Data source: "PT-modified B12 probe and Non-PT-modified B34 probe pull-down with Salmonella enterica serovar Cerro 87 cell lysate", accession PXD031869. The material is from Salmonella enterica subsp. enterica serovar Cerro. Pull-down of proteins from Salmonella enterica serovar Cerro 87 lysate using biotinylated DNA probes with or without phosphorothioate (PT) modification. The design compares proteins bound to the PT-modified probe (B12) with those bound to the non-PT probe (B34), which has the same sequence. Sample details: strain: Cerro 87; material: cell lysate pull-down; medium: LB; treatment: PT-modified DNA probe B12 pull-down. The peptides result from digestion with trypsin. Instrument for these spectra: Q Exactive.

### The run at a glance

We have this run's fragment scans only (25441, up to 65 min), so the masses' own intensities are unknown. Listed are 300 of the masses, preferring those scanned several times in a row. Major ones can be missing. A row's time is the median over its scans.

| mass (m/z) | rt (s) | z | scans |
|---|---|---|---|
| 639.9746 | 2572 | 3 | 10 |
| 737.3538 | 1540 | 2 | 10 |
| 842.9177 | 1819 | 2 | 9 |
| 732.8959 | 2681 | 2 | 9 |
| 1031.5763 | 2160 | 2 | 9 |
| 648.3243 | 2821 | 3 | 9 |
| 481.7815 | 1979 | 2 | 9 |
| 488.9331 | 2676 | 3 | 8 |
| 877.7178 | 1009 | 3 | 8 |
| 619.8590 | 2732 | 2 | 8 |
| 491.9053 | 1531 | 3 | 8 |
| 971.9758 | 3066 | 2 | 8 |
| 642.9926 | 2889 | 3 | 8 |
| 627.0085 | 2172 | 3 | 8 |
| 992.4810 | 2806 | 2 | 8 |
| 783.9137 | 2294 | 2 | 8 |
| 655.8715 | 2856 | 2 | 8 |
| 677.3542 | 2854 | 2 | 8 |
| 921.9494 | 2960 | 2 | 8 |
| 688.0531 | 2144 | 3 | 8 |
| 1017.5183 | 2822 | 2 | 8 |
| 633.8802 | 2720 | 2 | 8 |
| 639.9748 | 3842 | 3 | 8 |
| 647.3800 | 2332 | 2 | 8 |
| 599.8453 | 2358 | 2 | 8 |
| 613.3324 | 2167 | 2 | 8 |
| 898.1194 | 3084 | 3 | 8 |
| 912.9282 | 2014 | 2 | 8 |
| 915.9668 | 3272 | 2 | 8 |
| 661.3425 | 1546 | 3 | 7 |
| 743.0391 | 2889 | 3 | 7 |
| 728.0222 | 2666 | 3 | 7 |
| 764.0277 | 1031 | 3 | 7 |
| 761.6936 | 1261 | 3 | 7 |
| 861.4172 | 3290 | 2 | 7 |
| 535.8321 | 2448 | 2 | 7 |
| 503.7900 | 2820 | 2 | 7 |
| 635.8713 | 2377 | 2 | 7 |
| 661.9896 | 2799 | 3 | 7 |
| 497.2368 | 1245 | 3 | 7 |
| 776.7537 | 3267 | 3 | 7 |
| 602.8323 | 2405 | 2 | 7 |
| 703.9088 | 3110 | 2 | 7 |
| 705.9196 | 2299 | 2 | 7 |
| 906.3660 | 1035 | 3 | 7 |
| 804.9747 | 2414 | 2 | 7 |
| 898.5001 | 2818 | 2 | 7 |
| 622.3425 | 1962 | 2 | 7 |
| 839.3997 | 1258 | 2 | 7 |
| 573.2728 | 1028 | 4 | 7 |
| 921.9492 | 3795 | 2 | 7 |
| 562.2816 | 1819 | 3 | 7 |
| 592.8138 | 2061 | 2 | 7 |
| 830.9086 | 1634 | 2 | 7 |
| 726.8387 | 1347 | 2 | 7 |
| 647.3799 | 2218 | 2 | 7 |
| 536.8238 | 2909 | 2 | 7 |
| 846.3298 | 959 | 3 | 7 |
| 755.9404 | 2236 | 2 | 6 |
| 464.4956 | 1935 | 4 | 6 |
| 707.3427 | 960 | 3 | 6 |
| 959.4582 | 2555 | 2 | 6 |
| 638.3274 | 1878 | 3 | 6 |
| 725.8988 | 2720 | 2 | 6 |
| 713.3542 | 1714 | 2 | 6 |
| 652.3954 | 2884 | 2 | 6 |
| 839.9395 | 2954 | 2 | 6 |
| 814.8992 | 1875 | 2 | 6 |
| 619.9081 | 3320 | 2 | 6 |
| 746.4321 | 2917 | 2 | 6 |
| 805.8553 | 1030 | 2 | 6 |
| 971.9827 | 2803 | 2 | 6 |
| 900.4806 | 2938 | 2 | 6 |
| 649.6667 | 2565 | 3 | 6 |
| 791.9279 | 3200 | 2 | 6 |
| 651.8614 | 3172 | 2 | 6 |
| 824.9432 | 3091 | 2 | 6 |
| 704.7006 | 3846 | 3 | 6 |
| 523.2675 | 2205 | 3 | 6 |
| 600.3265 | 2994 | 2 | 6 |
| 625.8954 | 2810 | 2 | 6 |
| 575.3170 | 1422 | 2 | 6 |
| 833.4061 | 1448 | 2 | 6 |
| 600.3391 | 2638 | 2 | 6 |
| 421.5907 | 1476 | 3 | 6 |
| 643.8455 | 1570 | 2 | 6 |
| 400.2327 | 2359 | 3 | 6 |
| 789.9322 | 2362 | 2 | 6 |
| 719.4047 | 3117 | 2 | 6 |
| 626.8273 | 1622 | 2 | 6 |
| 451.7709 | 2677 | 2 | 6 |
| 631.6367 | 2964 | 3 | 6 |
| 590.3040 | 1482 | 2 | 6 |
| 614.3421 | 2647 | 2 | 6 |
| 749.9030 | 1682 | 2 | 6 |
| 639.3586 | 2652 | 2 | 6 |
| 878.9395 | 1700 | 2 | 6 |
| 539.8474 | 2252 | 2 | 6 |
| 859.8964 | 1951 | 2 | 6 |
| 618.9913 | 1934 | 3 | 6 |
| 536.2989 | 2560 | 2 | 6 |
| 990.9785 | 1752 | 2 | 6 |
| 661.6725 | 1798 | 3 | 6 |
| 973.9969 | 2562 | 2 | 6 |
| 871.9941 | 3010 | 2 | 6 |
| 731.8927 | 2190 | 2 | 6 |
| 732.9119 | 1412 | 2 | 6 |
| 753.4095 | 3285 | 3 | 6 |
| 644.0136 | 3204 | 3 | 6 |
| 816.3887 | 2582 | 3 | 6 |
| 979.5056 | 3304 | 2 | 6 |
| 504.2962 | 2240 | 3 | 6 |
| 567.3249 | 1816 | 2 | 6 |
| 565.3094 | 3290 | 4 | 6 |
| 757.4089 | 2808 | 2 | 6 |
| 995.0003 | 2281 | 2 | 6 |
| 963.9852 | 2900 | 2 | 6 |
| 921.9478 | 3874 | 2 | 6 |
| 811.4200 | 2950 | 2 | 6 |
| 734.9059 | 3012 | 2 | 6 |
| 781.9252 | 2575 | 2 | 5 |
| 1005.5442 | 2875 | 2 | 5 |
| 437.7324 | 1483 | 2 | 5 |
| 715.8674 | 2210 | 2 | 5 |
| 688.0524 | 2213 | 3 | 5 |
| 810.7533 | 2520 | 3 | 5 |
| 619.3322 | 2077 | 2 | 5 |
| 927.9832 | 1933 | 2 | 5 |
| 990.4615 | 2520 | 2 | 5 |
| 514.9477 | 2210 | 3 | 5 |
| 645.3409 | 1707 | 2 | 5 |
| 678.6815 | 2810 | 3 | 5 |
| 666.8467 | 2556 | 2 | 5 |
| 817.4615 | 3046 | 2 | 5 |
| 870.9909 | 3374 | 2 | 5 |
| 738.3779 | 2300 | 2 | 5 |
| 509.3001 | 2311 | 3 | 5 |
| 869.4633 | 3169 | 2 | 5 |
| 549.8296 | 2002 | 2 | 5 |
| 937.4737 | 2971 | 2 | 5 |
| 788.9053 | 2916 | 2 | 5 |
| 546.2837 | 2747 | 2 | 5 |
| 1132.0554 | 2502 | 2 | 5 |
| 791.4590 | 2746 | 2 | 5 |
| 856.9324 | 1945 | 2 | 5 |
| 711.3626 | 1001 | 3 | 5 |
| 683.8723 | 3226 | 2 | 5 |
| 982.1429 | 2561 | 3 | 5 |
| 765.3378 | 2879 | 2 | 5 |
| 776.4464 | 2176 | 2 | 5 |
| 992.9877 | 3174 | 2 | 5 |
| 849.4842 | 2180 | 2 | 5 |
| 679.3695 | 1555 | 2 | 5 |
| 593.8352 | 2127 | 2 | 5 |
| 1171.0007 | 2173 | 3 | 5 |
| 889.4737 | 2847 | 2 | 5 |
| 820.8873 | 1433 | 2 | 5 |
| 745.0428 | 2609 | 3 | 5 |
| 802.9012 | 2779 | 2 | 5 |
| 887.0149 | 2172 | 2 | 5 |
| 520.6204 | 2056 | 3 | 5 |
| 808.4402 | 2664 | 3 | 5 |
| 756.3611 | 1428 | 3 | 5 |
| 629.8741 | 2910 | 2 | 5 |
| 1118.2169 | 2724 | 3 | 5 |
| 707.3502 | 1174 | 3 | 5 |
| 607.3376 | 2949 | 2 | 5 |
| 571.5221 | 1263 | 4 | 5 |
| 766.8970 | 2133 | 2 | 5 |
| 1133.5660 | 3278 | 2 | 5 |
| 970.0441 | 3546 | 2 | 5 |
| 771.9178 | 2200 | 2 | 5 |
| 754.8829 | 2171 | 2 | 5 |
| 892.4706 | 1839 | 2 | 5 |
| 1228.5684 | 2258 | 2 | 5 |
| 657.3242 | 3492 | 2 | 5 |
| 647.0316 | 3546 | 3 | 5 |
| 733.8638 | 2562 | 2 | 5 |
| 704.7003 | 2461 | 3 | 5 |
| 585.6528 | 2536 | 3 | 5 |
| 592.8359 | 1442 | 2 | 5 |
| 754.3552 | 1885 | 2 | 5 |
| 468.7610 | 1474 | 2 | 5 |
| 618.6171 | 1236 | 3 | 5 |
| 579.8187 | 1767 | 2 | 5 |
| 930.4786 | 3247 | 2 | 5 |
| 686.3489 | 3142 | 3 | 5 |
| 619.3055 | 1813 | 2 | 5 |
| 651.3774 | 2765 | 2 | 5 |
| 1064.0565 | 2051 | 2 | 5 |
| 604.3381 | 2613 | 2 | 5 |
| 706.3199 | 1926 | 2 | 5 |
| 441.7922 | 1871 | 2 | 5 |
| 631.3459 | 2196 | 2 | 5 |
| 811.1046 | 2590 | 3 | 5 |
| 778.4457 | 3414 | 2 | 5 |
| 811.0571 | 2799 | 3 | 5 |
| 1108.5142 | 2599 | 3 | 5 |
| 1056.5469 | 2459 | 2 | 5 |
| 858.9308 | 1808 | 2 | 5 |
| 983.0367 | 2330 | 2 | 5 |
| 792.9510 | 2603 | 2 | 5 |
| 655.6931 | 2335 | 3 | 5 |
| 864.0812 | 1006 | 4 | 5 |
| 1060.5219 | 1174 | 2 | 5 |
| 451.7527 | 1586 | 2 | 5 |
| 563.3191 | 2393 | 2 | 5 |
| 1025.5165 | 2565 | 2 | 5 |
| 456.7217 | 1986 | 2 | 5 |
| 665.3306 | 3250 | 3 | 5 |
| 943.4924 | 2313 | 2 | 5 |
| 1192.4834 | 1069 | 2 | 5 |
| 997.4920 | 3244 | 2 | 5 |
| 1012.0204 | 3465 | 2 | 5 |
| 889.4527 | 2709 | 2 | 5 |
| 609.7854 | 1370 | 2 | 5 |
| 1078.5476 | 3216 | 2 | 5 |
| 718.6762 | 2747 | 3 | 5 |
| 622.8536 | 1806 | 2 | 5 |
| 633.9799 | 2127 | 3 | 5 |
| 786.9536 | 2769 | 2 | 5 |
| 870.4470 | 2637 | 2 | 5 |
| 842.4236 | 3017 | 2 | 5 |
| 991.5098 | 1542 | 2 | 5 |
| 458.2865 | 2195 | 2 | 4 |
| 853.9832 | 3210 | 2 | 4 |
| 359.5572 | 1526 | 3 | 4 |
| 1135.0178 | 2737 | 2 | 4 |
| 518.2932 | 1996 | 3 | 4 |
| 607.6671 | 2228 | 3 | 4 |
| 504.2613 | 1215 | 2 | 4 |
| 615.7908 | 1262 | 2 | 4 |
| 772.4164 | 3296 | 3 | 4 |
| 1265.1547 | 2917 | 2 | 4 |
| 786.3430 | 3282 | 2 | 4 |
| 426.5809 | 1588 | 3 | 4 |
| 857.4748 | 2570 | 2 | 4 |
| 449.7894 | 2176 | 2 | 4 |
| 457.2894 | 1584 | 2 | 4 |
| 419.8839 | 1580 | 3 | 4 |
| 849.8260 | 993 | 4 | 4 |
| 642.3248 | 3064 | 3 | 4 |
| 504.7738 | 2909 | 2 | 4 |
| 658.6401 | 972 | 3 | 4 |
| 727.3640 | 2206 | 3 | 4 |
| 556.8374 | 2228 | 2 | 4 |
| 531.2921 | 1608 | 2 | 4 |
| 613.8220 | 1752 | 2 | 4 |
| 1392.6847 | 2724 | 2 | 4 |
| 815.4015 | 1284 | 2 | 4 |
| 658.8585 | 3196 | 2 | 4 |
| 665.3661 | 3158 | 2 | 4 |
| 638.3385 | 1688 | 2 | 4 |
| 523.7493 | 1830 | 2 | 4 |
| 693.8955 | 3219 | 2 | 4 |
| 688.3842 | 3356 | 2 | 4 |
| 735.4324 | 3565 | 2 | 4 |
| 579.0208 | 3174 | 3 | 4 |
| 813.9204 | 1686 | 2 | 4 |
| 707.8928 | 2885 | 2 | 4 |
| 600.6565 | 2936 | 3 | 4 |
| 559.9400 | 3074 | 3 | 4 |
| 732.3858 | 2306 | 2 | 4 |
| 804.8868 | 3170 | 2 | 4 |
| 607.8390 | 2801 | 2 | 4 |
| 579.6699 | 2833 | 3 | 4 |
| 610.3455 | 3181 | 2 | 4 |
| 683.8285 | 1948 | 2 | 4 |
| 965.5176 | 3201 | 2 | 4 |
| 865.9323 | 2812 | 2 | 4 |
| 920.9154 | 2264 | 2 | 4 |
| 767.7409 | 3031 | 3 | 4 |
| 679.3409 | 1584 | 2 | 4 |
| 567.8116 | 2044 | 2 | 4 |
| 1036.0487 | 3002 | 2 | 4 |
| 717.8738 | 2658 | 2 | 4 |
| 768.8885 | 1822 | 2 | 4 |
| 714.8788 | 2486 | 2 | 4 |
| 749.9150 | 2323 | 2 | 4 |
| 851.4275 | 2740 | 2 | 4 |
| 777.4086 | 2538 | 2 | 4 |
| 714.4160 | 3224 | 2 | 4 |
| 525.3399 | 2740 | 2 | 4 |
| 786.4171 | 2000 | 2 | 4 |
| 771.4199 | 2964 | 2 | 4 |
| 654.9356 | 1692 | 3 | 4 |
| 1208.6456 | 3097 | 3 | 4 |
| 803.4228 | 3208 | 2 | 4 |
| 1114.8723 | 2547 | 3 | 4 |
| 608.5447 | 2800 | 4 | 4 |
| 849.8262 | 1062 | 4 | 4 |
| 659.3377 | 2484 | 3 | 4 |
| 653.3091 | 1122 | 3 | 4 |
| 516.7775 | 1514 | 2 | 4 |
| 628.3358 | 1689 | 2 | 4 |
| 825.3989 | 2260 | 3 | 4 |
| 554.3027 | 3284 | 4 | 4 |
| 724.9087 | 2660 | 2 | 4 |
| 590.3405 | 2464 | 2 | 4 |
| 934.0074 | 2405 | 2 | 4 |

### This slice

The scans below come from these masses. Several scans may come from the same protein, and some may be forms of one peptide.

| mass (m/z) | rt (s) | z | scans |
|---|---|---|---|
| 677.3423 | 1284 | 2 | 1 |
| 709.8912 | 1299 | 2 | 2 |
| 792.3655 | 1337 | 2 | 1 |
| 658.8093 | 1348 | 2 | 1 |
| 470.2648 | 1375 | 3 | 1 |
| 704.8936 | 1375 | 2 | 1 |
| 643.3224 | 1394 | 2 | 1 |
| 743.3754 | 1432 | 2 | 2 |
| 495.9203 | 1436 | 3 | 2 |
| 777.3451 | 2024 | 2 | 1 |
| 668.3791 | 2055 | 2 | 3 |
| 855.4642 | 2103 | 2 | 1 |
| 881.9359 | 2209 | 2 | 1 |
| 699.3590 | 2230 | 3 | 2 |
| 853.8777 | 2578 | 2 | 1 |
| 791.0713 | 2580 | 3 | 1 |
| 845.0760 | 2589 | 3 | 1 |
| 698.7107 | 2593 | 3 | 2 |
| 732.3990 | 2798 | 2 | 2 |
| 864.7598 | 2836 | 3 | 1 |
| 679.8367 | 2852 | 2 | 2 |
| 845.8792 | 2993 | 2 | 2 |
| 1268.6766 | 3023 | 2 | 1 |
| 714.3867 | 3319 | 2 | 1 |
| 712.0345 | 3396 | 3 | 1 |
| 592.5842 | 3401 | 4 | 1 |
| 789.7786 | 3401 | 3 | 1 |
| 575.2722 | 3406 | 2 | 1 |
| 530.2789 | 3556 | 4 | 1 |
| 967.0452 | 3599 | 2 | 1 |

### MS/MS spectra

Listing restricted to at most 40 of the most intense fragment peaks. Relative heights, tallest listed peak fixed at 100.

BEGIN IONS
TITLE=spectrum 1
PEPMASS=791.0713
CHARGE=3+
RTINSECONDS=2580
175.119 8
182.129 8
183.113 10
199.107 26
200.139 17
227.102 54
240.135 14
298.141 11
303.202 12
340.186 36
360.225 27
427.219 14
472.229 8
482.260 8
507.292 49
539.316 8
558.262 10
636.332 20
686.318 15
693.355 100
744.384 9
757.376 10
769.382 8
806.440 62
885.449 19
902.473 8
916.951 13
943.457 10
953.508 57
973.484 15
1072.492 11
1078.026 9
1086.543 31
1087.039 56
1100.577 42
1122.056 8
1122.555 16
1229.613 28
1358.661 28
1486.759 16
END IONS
Assigned peaks: 303.202 y3 | 360.225 y4 | 507.292 y5 | 636.332 y6 | 693.355 y7 | 806.440 y8 | 953.508 y9 | 1100.577 y10 | 1229.613 y11 | 1358.661 y12 | 1486.759 y13 | 916.951 y16^2 | 973.484 y17^2 | 1086.543 y19^2 | 1122.056 y20^2 | 200.139 b2 | 539.316 b5 | 885.449 b8 | 1078.026 y19-NH3^2 | 182.129 b2-H2O | 183.113 b2-NH3 | 199.107 int(PE-CO) | 227.102 int(PE) | 298.141 int(APE) | 340.186 int(PEL) | 427.219 int(PELS) | 558.262 int(PELSM) | 686.318 int(PELSMQ) | 1087.039 y19^2 13C | 1122.555 y20^2 13C
Proposed peptides:
#1 KAPELSMQKEEFFLGEFGGVK (confidence 99%)
From: DNA phosphorothioation-dependent restriction protein DptF (dptF, E2D683)

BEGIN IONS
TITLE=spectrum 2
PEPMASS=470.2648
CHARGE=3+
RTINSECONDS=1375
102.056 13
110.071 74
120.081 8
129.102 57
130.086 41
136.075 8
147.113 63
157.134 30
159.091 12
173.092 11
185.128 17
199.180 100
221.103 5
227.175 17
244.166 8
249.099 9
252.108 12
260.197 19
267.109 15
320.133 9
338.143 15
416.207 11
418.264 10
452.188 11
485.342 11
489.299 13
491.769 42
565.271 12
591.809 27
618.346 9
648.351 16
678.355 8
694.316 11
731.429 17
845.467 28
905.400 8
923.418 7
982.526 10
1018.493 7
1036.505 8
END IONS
Assigned peaks: 147.113 y1 | 260.197 y2 | 418.264 y4 | 489.299 y5 | 618.346 y6 | 731.429 y7 | 845.467 y8 | 982.526 y9 | 491.769 y9^2 | 591.809 y11^2 | 648.351 y12^2 | 227.175 b2 | 678.355 b6 | 129.102 y1-H2O | 130.086 y1-NH3 | 199.180 a2 | 157.134 int(LA-CO) | 185.128 int(LA) | 249.099 int(EH-H2O) | 252.108 int(HN) | 267.109 int(EH) | 320.133 int(AEH-H2O) | 338.143 int(AEH) | 452.188 int(AEHN) | 102.056 Imm-E | 110.071 Imm-H
Proposed peptides:
#1 LLAEHNLEASAIK (confidence 99%)
From: Dihydrolipoyllysine-residue succinyltransferase component of 2-oxoglutarate dehydrogenase complex (odhB, A0A2T9QAI6)

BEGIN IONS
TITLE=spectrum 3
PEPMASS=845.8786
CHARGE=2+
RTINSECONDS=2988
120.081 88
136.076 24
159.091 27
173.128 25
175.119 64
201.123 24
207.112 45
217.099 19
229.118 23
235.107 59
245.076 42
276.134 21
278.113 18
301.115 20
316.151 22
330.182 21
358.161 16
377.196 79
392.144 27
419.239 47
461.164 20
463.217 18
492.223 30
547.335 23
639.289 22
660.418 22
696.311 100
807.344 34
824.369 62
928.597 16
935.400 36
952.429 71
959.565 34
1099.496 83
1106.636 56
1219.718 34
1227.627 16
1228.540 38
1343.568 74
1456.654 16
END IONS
Assigned peaks: 175.119 y1 | 377.196 y3 | 492.223 y4 | 639.289 y5 | 696.311 y6 | 824.369 y7 | 952.429 y8 | 1099.496 y9 | 1228.540 y10 | 1343.568 y11 | 1456.654 y12 | 235.107 b2 | 463.217 b4 | 807.344 y7-NH3 | 935.400 y8-NH3 | 217.099 b2-H2O | 330.182 b3-H2O | 207.112 a2 | 173.128 int(SI-CO) | 201.123 int(SI) | 229.118 int(ID) | 245.076 int(DE) | 276.134 int(FQ) | 316.151 int(SID) | 358.161 int(IDE) | 392.144 int(DEF) | 120.081 Imm-F
Proposed peptides:
#1 FSIDEFQQGFDAMR (confidence 99%)
From: a variant or close relative of L-threonine 3-dehydrogenase (tdh, Q8ZL52)

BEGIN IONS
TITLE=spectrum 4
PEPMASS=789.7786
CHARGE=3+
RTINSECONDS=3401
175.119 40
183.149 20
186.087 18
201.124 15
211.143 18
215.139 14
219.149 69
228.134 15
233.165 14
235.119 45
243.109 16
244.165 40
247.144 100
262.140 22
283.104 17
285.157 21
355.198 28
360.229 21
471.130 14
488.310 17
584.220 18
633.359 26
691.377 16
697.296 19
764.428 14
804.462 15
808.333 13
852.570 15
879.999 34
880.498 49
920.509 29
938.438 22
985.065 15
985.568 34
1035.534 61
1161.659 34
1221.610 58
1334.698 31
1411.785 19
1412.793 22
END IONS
Assigned peaks: 262.140 y2 | 488.310 y4 | 764.428 y6 | 1161.659 y10 | 1411.785 y12 | 879.999 y15^2 | 985.065 y17^2 | 285.157 b3 | 880.498 y15^2 13C | 985.568 y17^2 13C | 1412.793 y12 13C
Proposed peptides:
#1 VGQNPLPHIHIGLNLFELLDK (confidence 90%)
From: DNA phosphorothioation-dependent restriction protein DptF (dptF, E2D683)

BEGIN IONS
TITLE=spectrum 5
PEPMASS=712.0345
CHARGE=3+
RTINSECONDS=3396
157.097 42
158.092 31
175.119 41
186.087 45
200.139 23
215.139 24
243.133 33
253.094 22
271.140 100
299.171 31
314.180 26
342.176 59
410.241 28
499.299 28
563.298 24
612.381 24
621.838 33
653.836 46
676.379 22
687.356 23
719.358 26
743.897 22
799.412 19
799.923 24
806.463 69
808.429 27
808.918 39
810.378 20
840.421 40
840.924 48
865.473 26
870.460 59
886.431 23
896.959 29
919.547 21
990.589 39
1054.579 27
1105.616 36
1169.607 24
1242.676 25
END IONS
Assigned peaks: 175.119 y1 | 563.298 y4 | 676.379 y5 | 870.460 y7 | 1054.579 y9 | 1169.607 y10 | 653.836 y11^2 | 719.358 y12^2 | 840.421 y14^2 | 896.959 y15^2 | 157.097 b2 | 271.140 b3 | 342.176 b4 | 158.092 y1-NH3 | 499.299 y4-CH4SO | 612.381 y5-CH4SO | 806.463 y7-CH4SO | 919.547 y8-CH4SO | 1105.616 y10-CH4SO | 1242.676 y11-CH4SO | 621.838 y11-CH4SO^2 | 687.356 y12-CH4SO^2 | 314.180 a4 | 186.087 int(NA) | 215.139 int(IE-CO) | 243.133 int(IE) | 253.094 int(HD) | 299.171 int(NAI) | 840.924 y14^2 13C
Proposed peptides:
#1 GVNAIELMHDAIGHIM(ox)QLR (confidence 99%)
From: Acetylornithine deacetylase (argE, Q8ZKL9)

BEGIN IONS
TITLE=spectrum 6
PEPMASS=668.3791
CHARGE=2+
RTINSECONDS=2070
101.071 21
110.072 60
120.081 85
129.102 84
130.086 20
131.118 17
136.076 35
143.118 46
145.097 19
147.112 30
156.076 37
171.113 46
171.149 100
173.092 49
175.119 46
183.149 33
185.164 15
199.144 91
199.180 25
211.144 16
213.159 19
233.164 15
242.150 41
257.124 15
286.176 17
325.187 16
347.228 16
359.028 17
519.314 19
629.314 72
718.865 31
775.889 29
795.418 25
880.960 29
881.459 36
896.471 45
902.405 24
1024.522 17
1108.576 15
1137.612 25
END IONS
Assigned peaks: none
Proposed peptides: no peptide assigned

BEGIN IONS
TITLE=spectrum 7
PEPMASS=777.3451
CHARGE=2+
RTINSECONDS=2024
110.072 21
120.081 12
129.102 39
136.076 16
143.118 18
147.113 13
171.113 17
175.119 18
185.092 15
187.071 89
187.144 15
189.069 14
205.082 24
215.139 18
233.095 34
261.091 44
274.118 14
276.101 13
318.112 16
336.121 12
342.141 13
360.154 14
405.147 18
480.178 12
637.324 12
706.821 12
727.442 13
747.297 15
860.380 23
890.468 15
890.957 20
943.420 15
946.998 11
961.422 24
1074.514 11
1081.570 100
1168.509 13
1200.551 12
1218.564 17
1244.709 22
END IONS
Assigned peaks: 205.082 y2 | 336.121 y3 | 480.178 y5 | 747.297 b7 | 860.380 b8 | 961.422 b9 | 1074.514 b10 | 1218.564 b12 | 187.071 y2-H2O | 318.112 y3-H2O | 943.420 b9-H2O | 1200.551 b12-H2O | 276.101 int(SGM) | 405.147 int(SGME)
Proposed peptides:
#1 AKADDDMITISGMEG (confidence 99%)
From: DNA phosphorothioation-dependent restriction protein DptF (dptF, E2D683)

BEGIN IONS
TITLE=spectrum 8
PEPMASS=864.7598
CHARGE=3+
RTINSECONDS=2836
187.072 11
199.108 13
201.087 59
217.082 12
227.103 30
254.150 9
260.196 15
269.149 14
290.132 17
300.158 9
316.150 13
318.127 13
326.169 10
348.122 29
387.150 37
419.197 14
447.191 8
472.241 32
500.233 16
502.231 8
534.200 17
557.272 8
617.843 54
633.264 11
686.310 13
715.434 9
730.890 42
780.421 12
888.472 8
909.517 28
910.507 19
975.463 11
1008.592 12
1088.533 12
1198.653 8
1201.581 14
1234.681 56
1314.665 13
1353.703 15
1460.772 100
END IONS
Assigned peaks: 260.196 y2 | 715.434 y6 | 909.517 y8 | 1008.592 y9 | 1234.681 y11 | 617.843 y11^2 | 1460.772 y13 | 730.890 y13^2 | 780.421 y14^2 | 201.087 b2 | 387.150 b4 | 500.233 b5 | 686.310 b6 | 472.241 a5 | 187.072 int(EG) | 199.108 int(PE-CO) | 217.082 int(TD) | 227.103 int(PE) | 290.132 int(WM-CO) | 316.150 int(TDV) | 318.127 int(WM) | 326.169 int(VPE) | 348.122 int(MTD) | 447.191 int(MTDV) | 534.200 int(WMTD)
Proposed peptides:
#1 AEEGIWMTDVPEPEVGHNDLLIK (confidence 99%)
From: L-threonine 3-dehydrogenase (tdh, Q8ZL52)

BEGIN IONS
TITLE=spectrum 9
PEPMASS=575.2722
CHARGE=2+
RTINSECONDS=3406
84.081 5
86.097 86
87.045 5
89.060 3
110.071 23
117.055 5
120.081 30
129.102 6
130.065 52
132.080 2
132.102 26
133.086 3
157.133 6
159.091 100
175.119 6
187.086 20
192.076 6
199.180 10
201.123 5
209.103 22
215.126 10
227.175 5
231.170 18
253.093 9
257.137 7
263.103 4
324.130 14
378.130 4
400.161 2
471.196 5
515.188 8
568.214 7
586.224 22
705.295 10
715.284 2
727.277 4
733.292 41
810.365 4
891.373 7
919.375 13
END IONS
Assigned peaks: none
Proposed peptides: no reliable match

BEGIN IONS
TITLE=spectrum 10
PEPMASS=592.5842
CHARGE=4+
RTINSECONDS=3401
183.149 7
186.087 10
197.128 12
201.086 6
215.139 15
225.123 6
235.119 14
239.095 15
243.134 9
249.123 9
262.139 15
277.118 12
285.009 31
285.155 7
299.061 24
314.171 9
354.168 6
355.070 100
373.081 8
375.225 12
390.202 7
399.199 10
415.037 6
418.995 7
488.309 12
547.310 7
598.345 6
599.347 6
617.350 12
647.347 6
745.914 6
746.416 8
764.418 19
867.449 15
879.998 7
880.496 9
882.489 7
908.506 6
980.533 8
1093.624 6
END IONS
The same neutral mass as scan 4, at another charge and at about the same time. Shared peaks include that scan's b3, y2, y4, y6 and y15^2.
Assigned peaks: 262.139 y2 | 375.225 y3 | 488.309 y4 | 617.350 y5 | 764.418 y6 | 879.998 y15^2 | 285.155 b3 | 399.199 b4 | 745.914 b14^2 | 390.202 int(LFE) | 598.345 int(PHIHI) | 746.416 b14^2 13C | 880.496 y15^2 13C
Proposed peptides:
#1 VGQNPLPHIHIGLNLFELLDK (confidence 90%)
From: DNA phosphorothioation-dependent restriction protein DptF (dptF, E2D683)

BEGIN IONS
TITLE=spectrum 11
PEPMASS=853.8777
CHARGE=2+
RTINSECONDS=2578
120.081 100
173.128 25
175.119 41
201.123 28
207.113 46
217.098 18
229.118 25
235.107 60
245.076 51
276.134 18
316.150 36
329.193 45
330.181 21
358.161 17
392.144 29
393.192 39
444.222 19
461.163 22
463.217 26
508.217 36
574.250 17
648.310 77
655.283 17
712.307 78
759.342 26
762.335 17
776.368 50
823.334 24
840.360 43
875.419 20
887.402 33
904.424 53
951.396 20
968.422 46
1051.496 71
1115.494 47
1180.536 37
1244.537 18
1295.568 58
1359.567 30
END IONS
Relative to scan 3, this peptide measures about 16.00 Da heavier. Shared peaks include that scan's b2, b4 and y1. Moved by the same mass: that scan's y3 to 393.192, y4 to 508.217, y5 to 655.283, y6 to 712.307, y7 to 840.360.
Assigned peaks: 175.119 y1 | 393.192 y3 | 508.217 y4 | 655.283 y5 | 712.307 y6 | 840.360 y7 | 968.422 y8 | 1115.494 y9 | 1244.537 y10 | 1359.567 y11 | 235.107 b2 | 463.217 b4 | 329.193 y3-CH4SO | 444.222 y4-CH4SO | 648.310 y6-CH4SO | 776.368 y7-CH4SO | 823.334 y7-NH3 | 904.424 y8-CH4SO | 951.396 y8-NH3 | 1051.496 y9-CH4SO | 1180.536 y10-CH4SO | 1295.568 y11-CH4SO | 217.098 b2-H2O | 330.181 b3-H2O | 574.250 b5-H2O | 207.113 a2 | 173.128 int(SI-CO) | 201.123 int(SI) | 229.118 int(ID) | 245.076 int(DE) | 276.134 int(FQ) | 316.150 int(SID) | 358.161 int(IDE) | 392.144 int(DEF) | 120.081 Imm-F
Proposed peptides:
#1 FSIDEFQQGFDAM(ox)R (confidence 99%)
From: a variant or close relative of L-threonine 3-dehydrogenase (tdh, Q8ZL52)

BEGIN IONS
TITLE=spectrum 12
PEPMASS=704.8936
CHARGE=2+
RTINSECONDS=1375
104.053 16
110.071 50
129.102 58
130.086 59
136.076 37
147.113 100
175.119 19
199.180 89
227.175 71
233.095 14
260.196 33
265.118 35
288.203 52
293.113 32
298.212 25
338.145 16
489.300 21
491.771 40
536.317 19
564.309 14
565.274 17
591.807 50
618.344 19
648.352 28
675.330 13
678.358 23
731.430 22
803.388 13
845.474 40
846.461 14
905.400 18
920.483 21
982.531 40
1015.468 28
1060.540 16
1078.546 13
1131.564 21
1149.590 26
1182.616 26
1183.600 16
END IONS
Same neutral mass as scan 2, at another charge and at about the same time. Recurring here: scan 2's y5, y6, y7, y8, y9, y9^2, y11^2 and y12^2.
Assigned peaks: 147.113 y1 | 260.196 y2 | 489.300 y5 | 618.344 y6 | 731.430 y7 | 845.474 y8 | 982.531 y9 | 491.771 y9^2 | 1182.616 y11 | 591.807 y11^2 | 648.352 y12^2 | 227.175 b2 | 298.212 b3 | 564.309 b5 | 678.358 b6 | 920.483 b8 | 1078.546 b10 | 1149.590 b11 | 129.102 y1-H2O | 130.086 y1-NH3 | 1060.540 b10-H2O | 1131.564 b11-H2O | 199.180 a2 | 536.317 a5 | 338.145 int(AEH) | 110.071 Imm-H
Proposed peptides:
#1 LLAEHNLEASAIK (confidence 99%)
From: Dihydrolipoyllysine-residue succinyltransferase component of 2-oxoglutarate dehydrogenase complex (odhB, A0A2T9QAI6)

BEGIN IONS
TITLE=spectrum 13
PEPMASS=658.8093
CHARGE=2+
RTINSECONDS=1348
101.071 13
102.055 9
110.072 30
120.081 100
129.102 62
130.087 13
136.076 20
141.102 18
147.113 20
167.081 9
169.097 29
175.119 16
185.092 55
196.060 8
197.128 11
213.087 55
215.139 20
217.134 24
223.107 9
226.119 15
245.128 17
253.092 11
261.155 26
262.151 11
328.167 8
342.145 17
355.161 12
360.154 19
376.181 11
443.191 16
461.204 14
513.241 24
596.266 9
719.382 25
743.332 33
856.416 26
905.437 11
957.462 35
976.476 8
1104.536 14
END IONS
Assigned peaks: 147.113 y1 | 261.155 y2 | 376.181 y3 | 513.241 y4 | 743.332 y6 | 856.416 y7 | 957.462 y8 | 1104.536 y9 | 213.087 b2 | 360.154 b3 | 461.204 b4 | 129.102 y1-H2O | 130.087 y1-NH3 | 342.145 b3-H2O | 443.191 b4-H2O | 185.092 a2 | 197.128 int(TL-H2O) | 215.139 int(TL) | 217.134 int(PF-CO) | 245.128 int(PF) | 253.092 int(HD) | 102.055 Imm-E | 110.072 Imm-H | 120.081 Imm-F
Proposed peptides:
#1 DPFTLTEHDNK (confidence 99%)
From: Acetylornithine deacetylase (argE, Q8ZKL9)

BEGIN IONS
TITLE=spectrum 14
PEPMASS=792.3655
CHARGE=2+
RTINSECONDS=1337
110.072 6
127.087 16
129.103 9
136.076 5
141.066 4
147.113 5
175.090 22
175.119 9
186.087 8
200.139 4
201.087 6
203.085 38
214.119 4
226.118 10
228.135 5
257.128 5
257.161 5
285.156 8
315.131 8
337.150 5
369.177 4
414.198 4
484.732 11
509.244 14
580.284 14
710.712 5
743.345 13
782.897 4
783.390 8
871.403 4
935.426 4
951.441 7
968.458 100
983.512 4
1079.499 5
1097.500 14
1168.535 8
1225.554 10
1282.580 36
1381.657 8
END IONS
Assigned peaks: 175.119 y1 | 509.244 y4 | 580.284 y5 | 743.345 y6 | 871.403 y7 | 968.458 y8 | 484.732 y8^2 | 1097.500 y9 | 1168.535 y10 | 1225.554 y11 | 1282.580 y12 | 1381.657 y13 | 203.085 b2 | 1079.499 y9-H2O | 175.090 a2 | 186.087 int(GGA) | 201.087 int(AE) | 214.119 int(VGG) | 226.118 int(PQ) | 285.156 int(VGGA) | 315.131 int(GGAE) | 136.076 Imm-Y
Proposed peptides:
#1 AMVGGAEPQYAGYNR (confidence 99%)
From: Penicillin-binding protein 1B (mrcB, A0A2T9Q7X0)

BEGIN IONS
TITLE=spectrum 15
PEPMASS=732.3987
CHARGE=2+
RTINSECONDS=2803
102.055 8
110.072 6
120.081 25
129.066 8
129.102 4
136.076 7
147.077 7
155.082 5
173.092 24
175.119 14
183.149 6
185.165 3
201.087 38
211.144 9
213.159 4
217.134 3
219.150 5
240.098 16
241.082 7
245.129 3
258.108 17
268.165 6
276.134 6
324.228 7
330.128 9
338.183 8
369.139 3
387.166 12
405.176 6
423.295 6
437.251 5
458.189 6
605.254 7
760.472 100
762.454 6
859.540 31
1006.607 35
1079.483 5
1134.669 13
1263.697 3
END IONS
Assigned peaks: none
Proposed peptides: no peptide assigned

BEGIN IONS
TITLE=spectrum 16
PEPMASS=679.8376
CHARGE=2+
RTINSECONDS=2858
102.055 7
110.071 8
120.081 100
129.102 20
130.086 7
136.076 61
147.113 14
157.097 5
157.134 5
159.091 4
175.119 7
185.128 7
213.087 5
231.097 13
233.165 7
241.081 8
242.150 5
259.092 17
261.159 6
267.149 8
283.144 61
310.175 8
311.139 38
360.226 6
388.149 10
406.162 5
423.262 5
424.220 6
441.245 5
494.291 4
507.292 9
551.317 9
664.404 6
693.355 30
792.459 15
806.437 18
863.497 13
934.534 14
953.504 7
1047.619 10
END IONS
Against scan 1, this peptide measures about 1012.53 Da lighter. Recurring here: that scan's y4, y5, y7, y8 and y9.
Assigned peaks: 147.113 y1 | 360.226 y4 | 507.292 y5 | 693.355 y7 | 806.437 y8 | 953.504 y9 | 259.092 b2 | 406.162 b3 | 129.102 y1-H2O | 130.086 y1-NH3 | 241.081 b2-H2O | 388.149 b3-H2O | 102.055 a1 | 231.097 a2 | 157.097 int(GV) | 233.165 int(FL-CO) | 261.159 int(FL) | 120.081 Imm-F
Proposed peptides:
#1 EEFFLGEFGGVK (confidence 99%)
From: DNA phosphorothioation-dependent restriction protein DptF (dptF, E2D683)

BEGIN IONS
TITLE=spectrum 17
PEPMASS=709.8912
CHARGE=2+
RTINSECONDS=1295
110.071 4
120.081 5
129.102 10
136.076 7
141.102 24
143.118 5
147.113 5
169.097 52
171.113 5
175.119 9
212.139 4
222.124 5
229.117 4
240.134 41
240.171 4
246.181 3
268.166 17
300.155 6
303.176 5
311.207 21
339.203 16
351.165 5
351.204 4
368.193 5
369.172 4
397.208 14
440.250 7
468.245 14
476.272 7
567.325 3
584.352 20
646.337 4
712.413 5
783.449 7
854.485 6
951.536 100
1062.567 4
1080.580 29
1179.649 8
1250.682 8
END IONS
Assigned peaks: 175.119 y1 | 303.176 y3 | 584.352 y6 | 712.413 y7 | 783.449 y8 | 854.485 y9 | 951.536 y10 | 476.272 y10^2 | 1080.580 y11 | 1179.649 y12 | 1250.682 y13 | 169.097 b2 | 240.134 b3 | 339.203 b4 | 468.245 b5 | 567.325 y6-NH3 | 1062.567 y11-H2O | 222.124 b3-H2O | 141.102 a2 | 212.139 a3 | 311.207 a4 | 440.250 a5 | 143.118 int(AV-CO) | 171.113 int(AV) | 229.117 int(VE) | 268.166 int(PAV) | 300.155 int(AVE) | 368.193 int(PAAQ) | 397.208 int(PAVE)
Proposed peptides:
#1 APAVEPAAQPALGAR (confidence 99%)
From: Dihydrolipoyllysine-residue succinyltransferase component of 2-oxoglutarate dehydrogenase complex (odhB, A0A2T9QAI6)

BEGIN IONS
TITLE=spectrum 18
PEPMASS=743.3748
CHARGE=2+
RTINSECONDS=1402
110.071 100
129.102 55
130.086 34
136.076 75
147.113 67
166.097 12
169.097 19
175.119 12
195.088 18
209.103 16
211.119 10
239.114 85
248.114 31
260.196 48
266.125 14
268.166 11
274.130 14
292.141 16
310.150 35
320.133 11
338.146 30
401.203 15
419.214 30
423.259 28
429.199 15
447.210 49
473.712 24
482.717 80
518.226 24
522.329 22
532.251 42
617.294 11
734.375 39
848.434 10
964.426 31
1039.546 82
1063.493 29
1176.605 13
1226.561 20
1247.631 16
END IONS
Assigned peaks: 147.113 y1 | 260.196 y2 | 423.259 y3 | 522.329 y4 | 1039.546 y9 | 1176.605 y10 | 1247.631 y11 | 239.114 b2 | 310.150 b3 | 447.210 b4 | 964.426 b9 | 482.717 b9^2 | 1063.493 b10 | 532.251 b10^2 | 1226.561 b11 | 129.102 y1-H2O | 130.086 y1-NH3 | 292.141 b3-H2O | 429.199 b4-H2O | 473.712 b9-H2O^2 | 211.119 a2 | 419.214 a4 | 734.375 p-H2O^2 | 209.103 int(AH) | 518.226 int(PTGFD) | 617.294 int(PTGFDV) | 110.071 Imm-H | 136.076 Imm-Y
Proposed peptides:
#1 HTAHPTGFDVYLK (confidence 99%)
From: DNA phosphorothioation-dependent restriction protein DptF (dptF, E2D683)

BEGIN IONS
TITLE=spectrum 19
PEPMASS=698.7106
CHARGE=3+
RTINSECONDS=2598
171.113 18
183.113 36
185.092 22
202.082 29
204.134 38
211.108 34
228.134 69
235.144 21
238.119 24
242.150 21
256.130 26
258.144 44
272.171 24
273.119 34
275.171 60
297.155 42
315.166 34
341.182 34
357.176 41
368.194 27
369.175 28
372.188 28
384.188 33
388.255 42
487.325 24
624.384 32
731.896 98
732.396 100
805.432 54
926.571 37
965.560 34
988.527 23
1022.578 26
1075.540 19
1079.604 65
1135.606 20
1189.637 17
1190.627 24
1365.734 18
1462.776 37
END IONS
Assigned peaks: 204.134 y2 | 275.171 y3 | 388.255 y4 | 487.325 y5 | 624.384 y6 | 965.560 y9 | 1022.578 y10 | 1079.604 y11 | 1365.734 y14 | 1462.776 y15 | 731.896 y15^2 | 805.432 y16^2 | 228.134 b2 | 315.166 b3 | 258.144 y3-NH3 | 1190.627 y12-NH3 | 211.108 b2-NH3 | 297.155 b3-H2O | 368.194 b4-H2O | 369.175 b4-NH3 | 171.113 int(AV) | 185.092 int(PS) | 202.082 int(NS) | 238.119 int(PSA-H2O) | 242.150 int(IAG) | 256.130 int(PSA) | 273.119 int(NSA) | 372.188 int(NSAV) | 384.188 int(PSAQ) | 732.396 y15^2 13C
Proposed peptides:
#1 LNSAVFPSAQGGPLMHVIAGK (confidence 99%)
From: Serine hydroxymethyltransferase (glyA, P0A2E1)

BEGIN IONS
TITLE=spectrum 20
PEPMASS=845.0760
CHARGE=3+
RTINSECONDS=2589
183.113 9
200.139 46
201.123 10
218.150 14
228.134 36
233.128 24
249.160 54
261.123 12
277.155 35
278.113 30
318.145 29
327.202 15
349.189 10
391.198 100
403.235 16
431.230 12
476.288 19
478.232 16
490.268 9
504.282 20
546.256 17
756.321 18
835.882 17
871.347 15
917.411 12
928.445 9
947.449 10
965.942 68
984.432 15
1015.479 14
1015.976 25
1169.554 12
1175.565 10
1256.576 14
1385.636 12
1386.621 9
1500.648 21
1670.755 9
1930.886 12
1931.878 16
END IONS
Assigned peaks: 218.150 y2 | 349.189 y3 | 478.232 y4 | 756.321 y6 | 871.347 y7 | 984.432 y8 | 1169.554 y10 | 1256.576 y11 | 1385.636 y12 | 1500.648 y13 | 1670.755 y15 | 835.882 y15^2 | 917.411 y16^2 | 1930.886 y17 | 965.942 y17^2 | 1015.479 y18^2 | 277.155 b2 | 391.198 b3 | 504.282 b4 | 200.139 y2-H2O | 201.123 y2-NH3 | 249.160 a2 | 476.288 a4 | 228.134 int(NI) | 233.128 int(PY-CO) | 261.123 int(PY) | 278.113 int(YN) | 318.145 int(PYG) | 327.202 int(NIV) | 431.230 int(PYGI) | 490.268 int(YNIV) | 546.256 int(PYGID) | 1015.976 y18^2 13C | 1931.878 y17 13C
Proposed peptides:
#1 LYNIVPYGIDESGKIDYDEMAK (confidence 99%)
From: Serine hydroxymethyltransferase (glyA, P0A2E1)

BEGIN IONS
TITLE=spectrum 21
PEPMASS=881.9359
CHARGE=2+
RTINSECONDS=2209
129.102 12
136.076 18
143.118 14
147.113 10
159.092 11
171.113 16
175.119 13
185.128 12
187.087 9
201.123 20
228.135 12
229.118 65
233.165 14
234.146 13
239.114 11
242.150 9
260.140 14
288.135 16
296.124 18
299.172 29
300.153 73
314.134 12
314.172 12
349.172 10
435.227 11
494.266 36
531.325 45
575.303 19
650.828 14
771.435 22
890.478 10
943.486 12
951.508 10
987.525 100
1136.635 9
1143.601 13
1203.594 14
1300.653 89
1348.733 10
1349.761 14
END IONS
Assigned peaks: 175.119 y1 | 531.325 y5 | 890.478 y8 | 987.525 y9 | 494.266 y9^2 | 1203.594 y11 | 1300.653 y12 | 650.828 y12^2 | 229.118 b2 | 300.153 b3 | 201.123 a2 | 296.124 int(PSE-H2O) | 314.134 int(PSE) | 136.076 Imm-Y
Proposed peptides:
#1 VEAYPSEPPFDGVISR (confidence 99%)
From: Ribosomal RNA small subunit methyltransferase G (rsmG, P64237)

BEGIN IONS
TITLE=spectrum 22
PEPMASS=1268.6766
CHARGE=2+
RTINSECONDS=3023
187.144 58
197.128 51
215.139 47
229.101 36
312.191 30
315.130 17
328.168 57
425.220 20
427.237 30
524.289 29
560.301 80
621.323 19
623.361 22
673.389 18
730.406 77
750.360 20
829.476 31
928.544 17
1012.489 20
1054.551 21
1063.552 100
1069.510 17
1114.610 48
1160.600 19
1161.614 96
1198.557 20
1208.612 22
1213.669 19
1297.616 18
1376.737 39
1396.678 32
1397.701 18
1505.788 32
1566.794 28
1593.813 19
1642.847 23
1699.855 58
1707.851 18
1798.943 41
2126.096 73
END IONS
Assigned peaks: 560.301 y5 | 673.389 y6 | 730.406 y7 | 829.476 y8 | 928.544 y9 | 1114.610 y11 | 1213.669 y12 | 1376.737 y13 | 1505.788 y14 | 1642.847 y15 | 1699.855 y16 | 1798.943 y17 | 2126.096 y20 | 1063.552 y20^2 | 1161.614 y22^2 | 215.139 b2 | 312.191 b3 | 1160.600 b11 | 1707.851 b16 | 1054.551 y20-H2O^2 | 197.128 b2-H2O | 187.144 a2 | 229.101 int(PM) | 315.130 int(GQE) | 328.168 int(VPM) | 425.220 int(PVPM) | 427.237 int(VPMV) | 524.289 int(PVPMV) | 623.361 int(PVPMVV)
Proposed peptides:
#1 TIPVPMVVGHEYVGEVVGIGQEVK (confidence 99%)
From: L-threonine 3-dehydrogenase (tdh, Q8ZL52)

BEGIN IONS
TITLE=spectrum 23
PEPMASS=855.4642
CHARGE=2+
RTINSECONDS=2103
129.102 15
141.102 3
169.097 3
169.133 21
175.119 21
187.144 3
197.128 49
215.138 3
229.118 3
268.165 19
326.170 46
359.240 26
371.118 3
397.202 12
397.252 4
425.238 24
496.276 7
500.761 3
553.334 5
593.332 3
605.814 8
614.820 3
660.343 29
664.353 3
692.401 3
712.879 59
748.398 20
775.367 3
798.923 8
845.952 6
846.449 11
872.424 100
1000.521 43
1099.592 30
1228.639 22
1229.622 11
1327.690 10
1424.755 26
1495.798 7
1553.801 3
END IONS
Assigned peaks: 175.119 y1 | 359.240 y3 | 660.343 y5 | 775.367 y6 | 872.424 y7 | 1000.521 y8 | 500.761 y8^2 | 1099.592 y9 | 1228.639 y10 | 614.820 y10^2 | 1327.690 y11 | 664.353 y11^2 | 1424.755 y12 | 712.879 y12^2 | 1495.798 y13 | 748.398 y13^2 | 798.923 y14^2 | 215.138 b2 | 605.814 y10-H2O^2 | 197.128 b2-H2O | 268.165 b3-H2O | 593.332 b6-H2O | 692.401 b7-H2O | 187.144 a2 | 846.449 p-H2O^2 | 141.102 int(AP-CO) | 169.097 int(AP) | 229.118 int(VE) | 326.170 int(PVE) | 425.238 int(PVEV) | 553.334 int(PVEVK)
Proposed peptides:
#1 ITAPVEVKPDWDAIR (confidence 99%)
From: DNA phosphorothioation-dependent restriction protein DptF (dptF, E2D683)

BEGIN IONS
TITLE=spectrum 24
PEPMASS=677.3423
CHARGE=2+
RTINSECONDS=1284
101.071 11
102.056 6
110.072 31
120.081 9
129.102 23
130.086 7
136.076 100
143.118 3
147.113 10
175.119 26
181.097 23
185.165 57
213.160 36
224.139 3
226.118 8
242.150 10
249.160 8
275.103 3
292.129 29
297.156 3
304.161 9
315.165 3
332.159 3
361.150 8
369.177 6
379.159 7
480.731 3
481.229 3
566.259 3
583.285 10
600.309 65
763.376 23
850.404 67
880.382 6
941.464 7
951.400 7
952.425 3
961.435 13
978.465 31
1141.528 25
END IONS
Assigned peaks: 175.119 y1 | 304.161 y2 | 600.309 y5 | 763.376 y6 | 850.404 y7 | 978.465 y8 | 1141.528 y9 | 213.160 b2 | 583.285 y5-NH3 | 961.435 y8-NH3 | 480.731 y8-H2O^2 | 185.165 a2 | 226.118 int(PQ) | 292.129 int(YQ) | 297.156 int(PQA) | 361.150 int(YQS-H2O) | 379.159 int(YQS) | 101.071 Imm-Q | 102.056 Imm-E | 136.076 Imm-Y | 481.229 y8-H2O^2 13C
Proposed peptides:
#1 VLYQSYPQAER (confidence 99%)
From: Penicillin-binding protein 1B (mrcB, A0A2T9Q7X0)

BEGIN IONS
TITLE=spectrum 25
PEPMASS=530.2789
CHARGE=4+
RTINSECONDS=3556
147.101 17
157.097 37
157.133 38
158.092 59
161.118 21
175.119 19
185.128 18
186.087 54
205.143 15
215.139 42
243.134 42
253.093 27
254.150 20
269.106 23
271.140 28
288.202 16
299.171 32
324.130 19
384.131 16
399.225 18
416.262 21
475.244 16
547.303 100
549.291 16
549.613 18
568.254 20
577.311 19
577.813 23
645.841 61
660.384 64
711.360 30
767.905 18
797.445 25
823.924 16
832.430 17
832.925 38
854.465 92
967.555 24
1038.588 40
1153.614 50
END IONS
Against scan 5, this peptide measures about 16.00 Da lighter. The peaks in common include that scan's b2, b3 and y1. Shifted by that mass: scan 5's y4 to 547.303, y5 to 660.384, y7 to 854.465, y9 to 1038.588, y10 to 1153.614.
Assigned peaks: 175.119 y1 | 288.202 y2 | 416.262 y3 | 547.303 y4 | 660.384 y5 | 797.445 y6 | 399.225 y6^2 | 854.465 y7 | 967.555 y8 | 1038.588 y9 | 1153.614 y10 | 577.311 y10^2 | 645.841 y11^2 | 711.360 y12^2 | 767.905 y13^2 | 832.430 y14^2 | 157.097 b2 | 271.140 b3 | 158.092 y1-NH3 | 157.133 int(AI-CO) | 185.128 int(AI) | 186.087 int(NA) | 215.139 int(IE-CO) | 243.134 int(IE) | 253.093 int(HD) | 269.106 int(MH) | 299.171 int(NAI) | 324.130 int(HDA) | 384.131 int(MHD) | 577.813 y10^2 13C
Proposed peptides:
#1 GVNAIELMHDAIGHIMQLR (confidence 99%)
From: Acetylornithine deacetylase (argE, Q8ZKL9)

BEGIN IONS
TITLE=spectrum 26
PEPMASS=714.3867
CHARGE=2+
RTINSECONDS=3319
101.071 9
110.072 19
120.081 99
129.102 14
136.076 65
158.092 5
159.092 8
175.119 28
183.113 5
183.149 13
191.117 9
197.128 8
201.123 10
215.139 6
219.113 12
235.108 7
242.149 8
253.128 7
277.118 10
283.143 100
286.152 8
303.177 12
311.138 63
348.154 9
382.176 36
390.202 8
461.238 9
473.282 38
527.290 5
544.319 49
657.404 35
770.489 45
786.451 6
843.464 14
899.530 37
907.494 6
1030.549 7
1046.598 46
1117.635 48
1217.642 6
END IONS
Assigned peaks: 175.119 y1 | 303.177 y2 | 473.282 y4 | 544.319 y5 | 657.404 y6 | 770.489 y7 | 899.530 y8 | 1046.598 y9 | 1117.635 y10 | 311.138 b2 | 382.176 b3 | 158.092 y1-NH3 | 286.152 y2-NH3 | 527.290 y5-NH3 | 283.143 a2 | 191.117 int(AF-CO) | 219.113 int(AF) | 235.108 int(YA) | 242.149 int(IQ) | 277.118 int(FE) | 348.154 int(AFE) | 390.202 int(FEL) | 461.238 int(AFEL) | 101.071 Imm-Q | 120.081 Imm-F | 136.076 Imm-Y
Proposed peptides:
#1 FYAFELIAGIQR (confidence 99%)
From: DNA phosphorothioation-dependent restriction protein DptF (dptF, E2D683)

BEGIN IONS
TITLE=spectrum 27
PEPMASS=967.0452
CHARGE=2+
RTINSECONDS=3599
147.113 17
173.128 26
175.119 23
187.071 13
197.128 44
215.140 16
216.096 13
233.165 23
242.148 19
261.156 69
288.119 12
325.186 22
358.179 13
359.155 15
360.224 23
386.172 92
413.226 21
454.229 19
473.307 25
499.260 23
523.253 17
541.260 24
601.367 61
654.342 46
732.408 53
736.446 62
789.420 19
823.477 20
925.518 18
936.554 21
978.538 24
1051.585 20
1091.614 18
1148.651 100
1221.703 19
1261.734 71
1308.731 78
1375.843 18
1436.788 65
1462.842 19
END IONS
Assigned peaks: 147.113 y1 | 261.156 y2 | 360.224 y3 | 473.307 y4 | 601.367 y6 | 732.408 y7 | 978.538 y9 | 1148.651 y11 | 1261.734 y12 | 215.140 b2 | 197.128 b2-H2O | 454.229 b5-H2O | 541.260 b6-H2O | 654.342 b7-H2O | 187.071 int(EG) | 216.096 int(GAS) | 242.148 int(GAL) | 288.119 int(TEG) | 359.155 int(TEGA)
Proposed peptides:
#1 LTEGASILGLFVMGALVNK (confidence 99%)
From: PTS mannose transporter subunit IID (A6E75_19380, A0A2T9Q3T3)

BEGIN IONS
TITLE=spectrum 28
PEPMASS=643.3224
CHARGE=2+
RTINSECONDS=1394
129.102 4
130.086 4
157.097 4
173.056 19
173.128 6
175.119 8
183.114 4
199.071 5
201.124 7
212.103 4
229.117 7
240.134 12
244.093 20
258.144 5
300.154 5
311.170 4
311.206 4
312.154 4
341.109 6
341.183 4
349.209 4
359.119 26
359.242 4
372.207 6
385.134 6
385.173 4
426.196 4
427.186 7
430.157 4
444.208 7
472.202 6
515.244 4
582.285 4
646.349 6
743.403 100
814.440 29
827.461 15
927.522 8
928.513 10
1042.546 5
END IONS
Assigned peaks: none
Proposed peptides: not identified

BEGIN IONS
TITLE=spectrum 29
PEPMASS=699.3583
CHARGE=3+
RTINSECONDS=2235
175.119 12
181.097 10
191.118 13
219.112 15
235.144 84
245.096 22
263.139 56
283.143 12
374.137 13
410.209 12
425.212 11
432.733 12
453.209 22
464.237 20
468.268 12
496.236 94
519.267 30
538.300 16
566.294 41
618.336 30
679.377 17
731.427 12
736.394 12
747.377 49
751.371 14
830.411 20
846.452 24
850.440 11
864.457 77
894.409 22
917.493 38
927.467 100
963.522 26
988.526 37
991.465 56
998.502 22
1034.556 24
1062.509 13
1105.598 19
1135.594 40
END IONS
Assigned peaks: none
Proposed peptides: unidentified
Several fragments fit a peptide of similar m/z: VYFAADEQTLLK (2+), giving 263.139 b2 | 410.209 b3 | 731.427 y6 | 846.452 y7 | 917.493 y8 | 988.526 y9 | 1135.594 y10

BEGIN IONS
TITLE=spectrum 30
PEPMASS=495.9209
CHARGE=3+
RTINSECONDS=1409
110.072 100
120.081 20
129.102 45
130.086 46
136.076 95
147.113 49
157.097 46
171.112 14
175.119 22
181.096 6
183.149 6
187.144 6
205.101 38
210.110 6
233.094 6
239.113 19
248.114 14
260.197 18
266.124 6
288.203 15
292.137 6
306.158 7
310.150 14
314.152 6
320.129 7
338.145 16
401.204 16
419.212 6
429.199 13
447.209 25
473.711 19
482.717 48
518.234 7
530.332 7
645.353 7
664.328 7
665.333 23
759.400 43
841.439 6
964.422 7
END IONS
Same neutral mass as scan 18, at another charge and at about the same time. Shared peaks include that scan's b2, b3, b4, b9, b9^2, y1 and y2.
Assigned peaks: 147.113 y1 | 260.197 y2 | 841.439 y7 | 239.113 b2 | 310.150 b3 | 447.209 b4 | 964.422 b9 | 482.717 b9^2 | 129.102 y1-H2O | 130.086 y1-NH3 | 292.137 b3-H2O | 429.199 b4-H2O | 314.152 b6-H2O^2 | 473.711 b9-H2O^2 | 419.212 a4 | 306.158 int(AHP) | 110.072 Imm-H | 120.081 Imm-F | 136.076 Imm-Y
Proposed peptides:
#1 HTAHPTGFDVYLK (confidence 99%)
From: DNA phosphorothioation-dependent restriction protein DptF (dptF, E2D683)

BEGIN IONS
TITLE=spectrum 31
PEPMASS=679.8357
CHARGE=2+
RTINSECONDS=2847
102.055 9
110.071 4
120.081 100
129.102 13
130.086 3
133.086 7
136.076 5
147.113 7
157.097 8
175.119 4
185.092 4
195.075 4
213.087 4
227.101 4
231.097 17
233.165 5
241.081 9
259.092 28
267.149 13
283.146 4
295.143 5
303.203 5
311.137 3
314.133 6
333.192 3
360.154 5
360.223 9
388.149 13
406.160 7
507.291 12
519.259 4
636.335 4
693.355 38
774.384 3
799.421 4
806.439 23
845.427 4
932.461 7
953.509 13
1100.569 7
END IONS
Same precursor as scan 16 and at about the same time. Recurring here: that scan's b2, b3, y1, y4, y5, y7, y8 and y9.
Assigned peaks: 147.113 y1 | 303.203 y3 | 360.223 y4 | 507.291 y5 | 636.335 y6 | 693.355 y7 | 806.439 y8 | 953.509 y9 | 1100.569 y10 | 259.092 b2 | 406.160 b3 | 129.102 y1-H2O | 130.086 y1-NH3 | 241.081 b2-H2O | 388.149 b3-H2O | 102.055 a1 | 231.097 a2 | 157.097 int(GV) | 267.149 int(FF-CO) | 295.143 int(FF) | 120.081 Imm-F
Proposed peptides:
#1 EEFFLGEFGGVK (confidence 99%)
From: DNA phosphorothioation-dependent restriction protein DptF (dptF, E2D683)

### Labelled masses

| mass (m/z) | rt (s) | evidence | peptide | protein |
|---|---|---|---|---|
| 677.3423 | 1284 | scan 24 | VLYQSYPQAER | mrcB |
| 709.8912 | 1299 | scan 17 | APAVEPAAQPALGAR | odhB |
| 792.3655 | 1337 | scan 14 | AMVGGAEPQYAGYNR | mrcB |
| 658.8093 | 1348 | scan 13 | DPFTLTEHDNK | argE |
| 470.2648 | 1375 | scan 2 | LLAEHNLEASAIK | odhB |
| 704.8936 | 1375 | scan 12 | LLAEHNLEASAIK | odhB |
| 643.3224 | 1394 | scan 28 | unknown | - |
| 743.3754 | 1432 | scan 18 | HTAHPTGFDVYLK | dptF |
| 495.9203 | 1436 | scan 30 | HTAHPTGFDVYLK | dptF |
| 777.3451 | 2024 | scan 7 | AKADDDMITISGMEG | dptF |
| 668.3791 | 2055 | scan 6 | unknown | - |
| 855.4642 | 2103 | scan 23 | ITAPVEVKPDWDAIR | dptF |
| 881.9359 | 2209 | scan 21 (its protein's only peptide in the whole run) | VEAYPSEPPFDGVISR | rsmG (rests on one peptide) |
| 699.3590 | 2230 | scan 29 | unknown | - |
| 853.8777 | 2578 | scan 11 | FSIDEFQQGFDAM(ox)R | a variant or close relative of tdh |
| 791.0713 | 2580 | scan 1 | KAPELSMQKEEFFLGEFGGVK | dptF |
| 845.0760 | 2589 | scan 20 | LYNIVPYGIDESGKIDYDEMAK | glyA |
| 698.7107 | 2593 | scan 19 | LNSAVFPSAQGGPLMHVIAGK | glyA |
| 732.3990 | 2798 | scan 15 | unknown | - |
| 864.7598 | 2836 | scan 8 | AEEGIWMTDVPEPEVGHNDLLIK | tdh |
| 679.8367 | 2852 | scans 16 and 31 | EEFFLGEFGGVK | dptF |
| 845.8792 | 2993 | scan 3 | FSIDEFQQGFDAMR | a variant or close relative of tdh |
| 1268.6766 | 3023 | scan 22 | TIPVPMVVGHEYVGEVVGIGQEVK | tdh |
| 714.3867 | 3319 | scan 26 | FYAFELIAGIQR | dptF |
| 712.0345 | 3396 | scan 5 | GVNAIELMHDAIGHIM(ox)QLR | argE |
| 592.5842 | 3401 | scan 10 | VGQNPLPHIHIGLNLFELLDK | dptF |
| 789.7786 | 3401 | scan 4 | VGQNPLPHIHIGLNLFELLDK | dptF |
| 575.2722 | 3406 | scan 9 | unknown | - |
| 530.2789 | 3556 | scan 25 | GVNAIELMHDAIGHIMQLR | argE |
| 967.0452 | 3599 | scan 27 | LTEGASILGLFVMGALVNK | PTS mannose transporter subunit IID (A0A2T9Q3T3) |

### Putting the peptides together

- Scans 1, 4, 7, 10, 16, 18, 23, 26, 30 and 31: 7 peptides of DNA phosphorothioation-dependent restriction protein DptF (dptF, E2D683). These scans cover residues 401-412, 417-452, 455-488 and 535-549 of its 549 residues.
- Scans 2, 12 and 17: 2 peptides of Dihydrolipoyllysine-residue succinyltransferase component of 2-oxoglutarate dehydrogenase complex (odhB, A0A2T9QAI6). These scans cover residues 121-133 and 157-171 of its 402 residues.
- Scans 3, 8, 11 and 22: 3 peptides of L-threonine 3-dehydrogenase (tdh, Q8ZL52) or of its close relatives.
- Scans 5, 13 and 25: 2 peptides of Acetylornithine deacetylase (argE, Q8ZKL9). These scans cover residues 94-104 and 202-220 of its 383 residues.
- Scans 14 and 24: 2 peptides of Penicillin-binding protein 1B (mrcB, A0A2T9Q7X0). These scans cover residues 481-495 and 645-655 of its 840 residues.
- Scans 19 and 20: 2 peptides of Serine hydroxymethyltransferase (glyA, P0A2E1). These scans cover residues 139-160 and 252-272 of its 417 residues.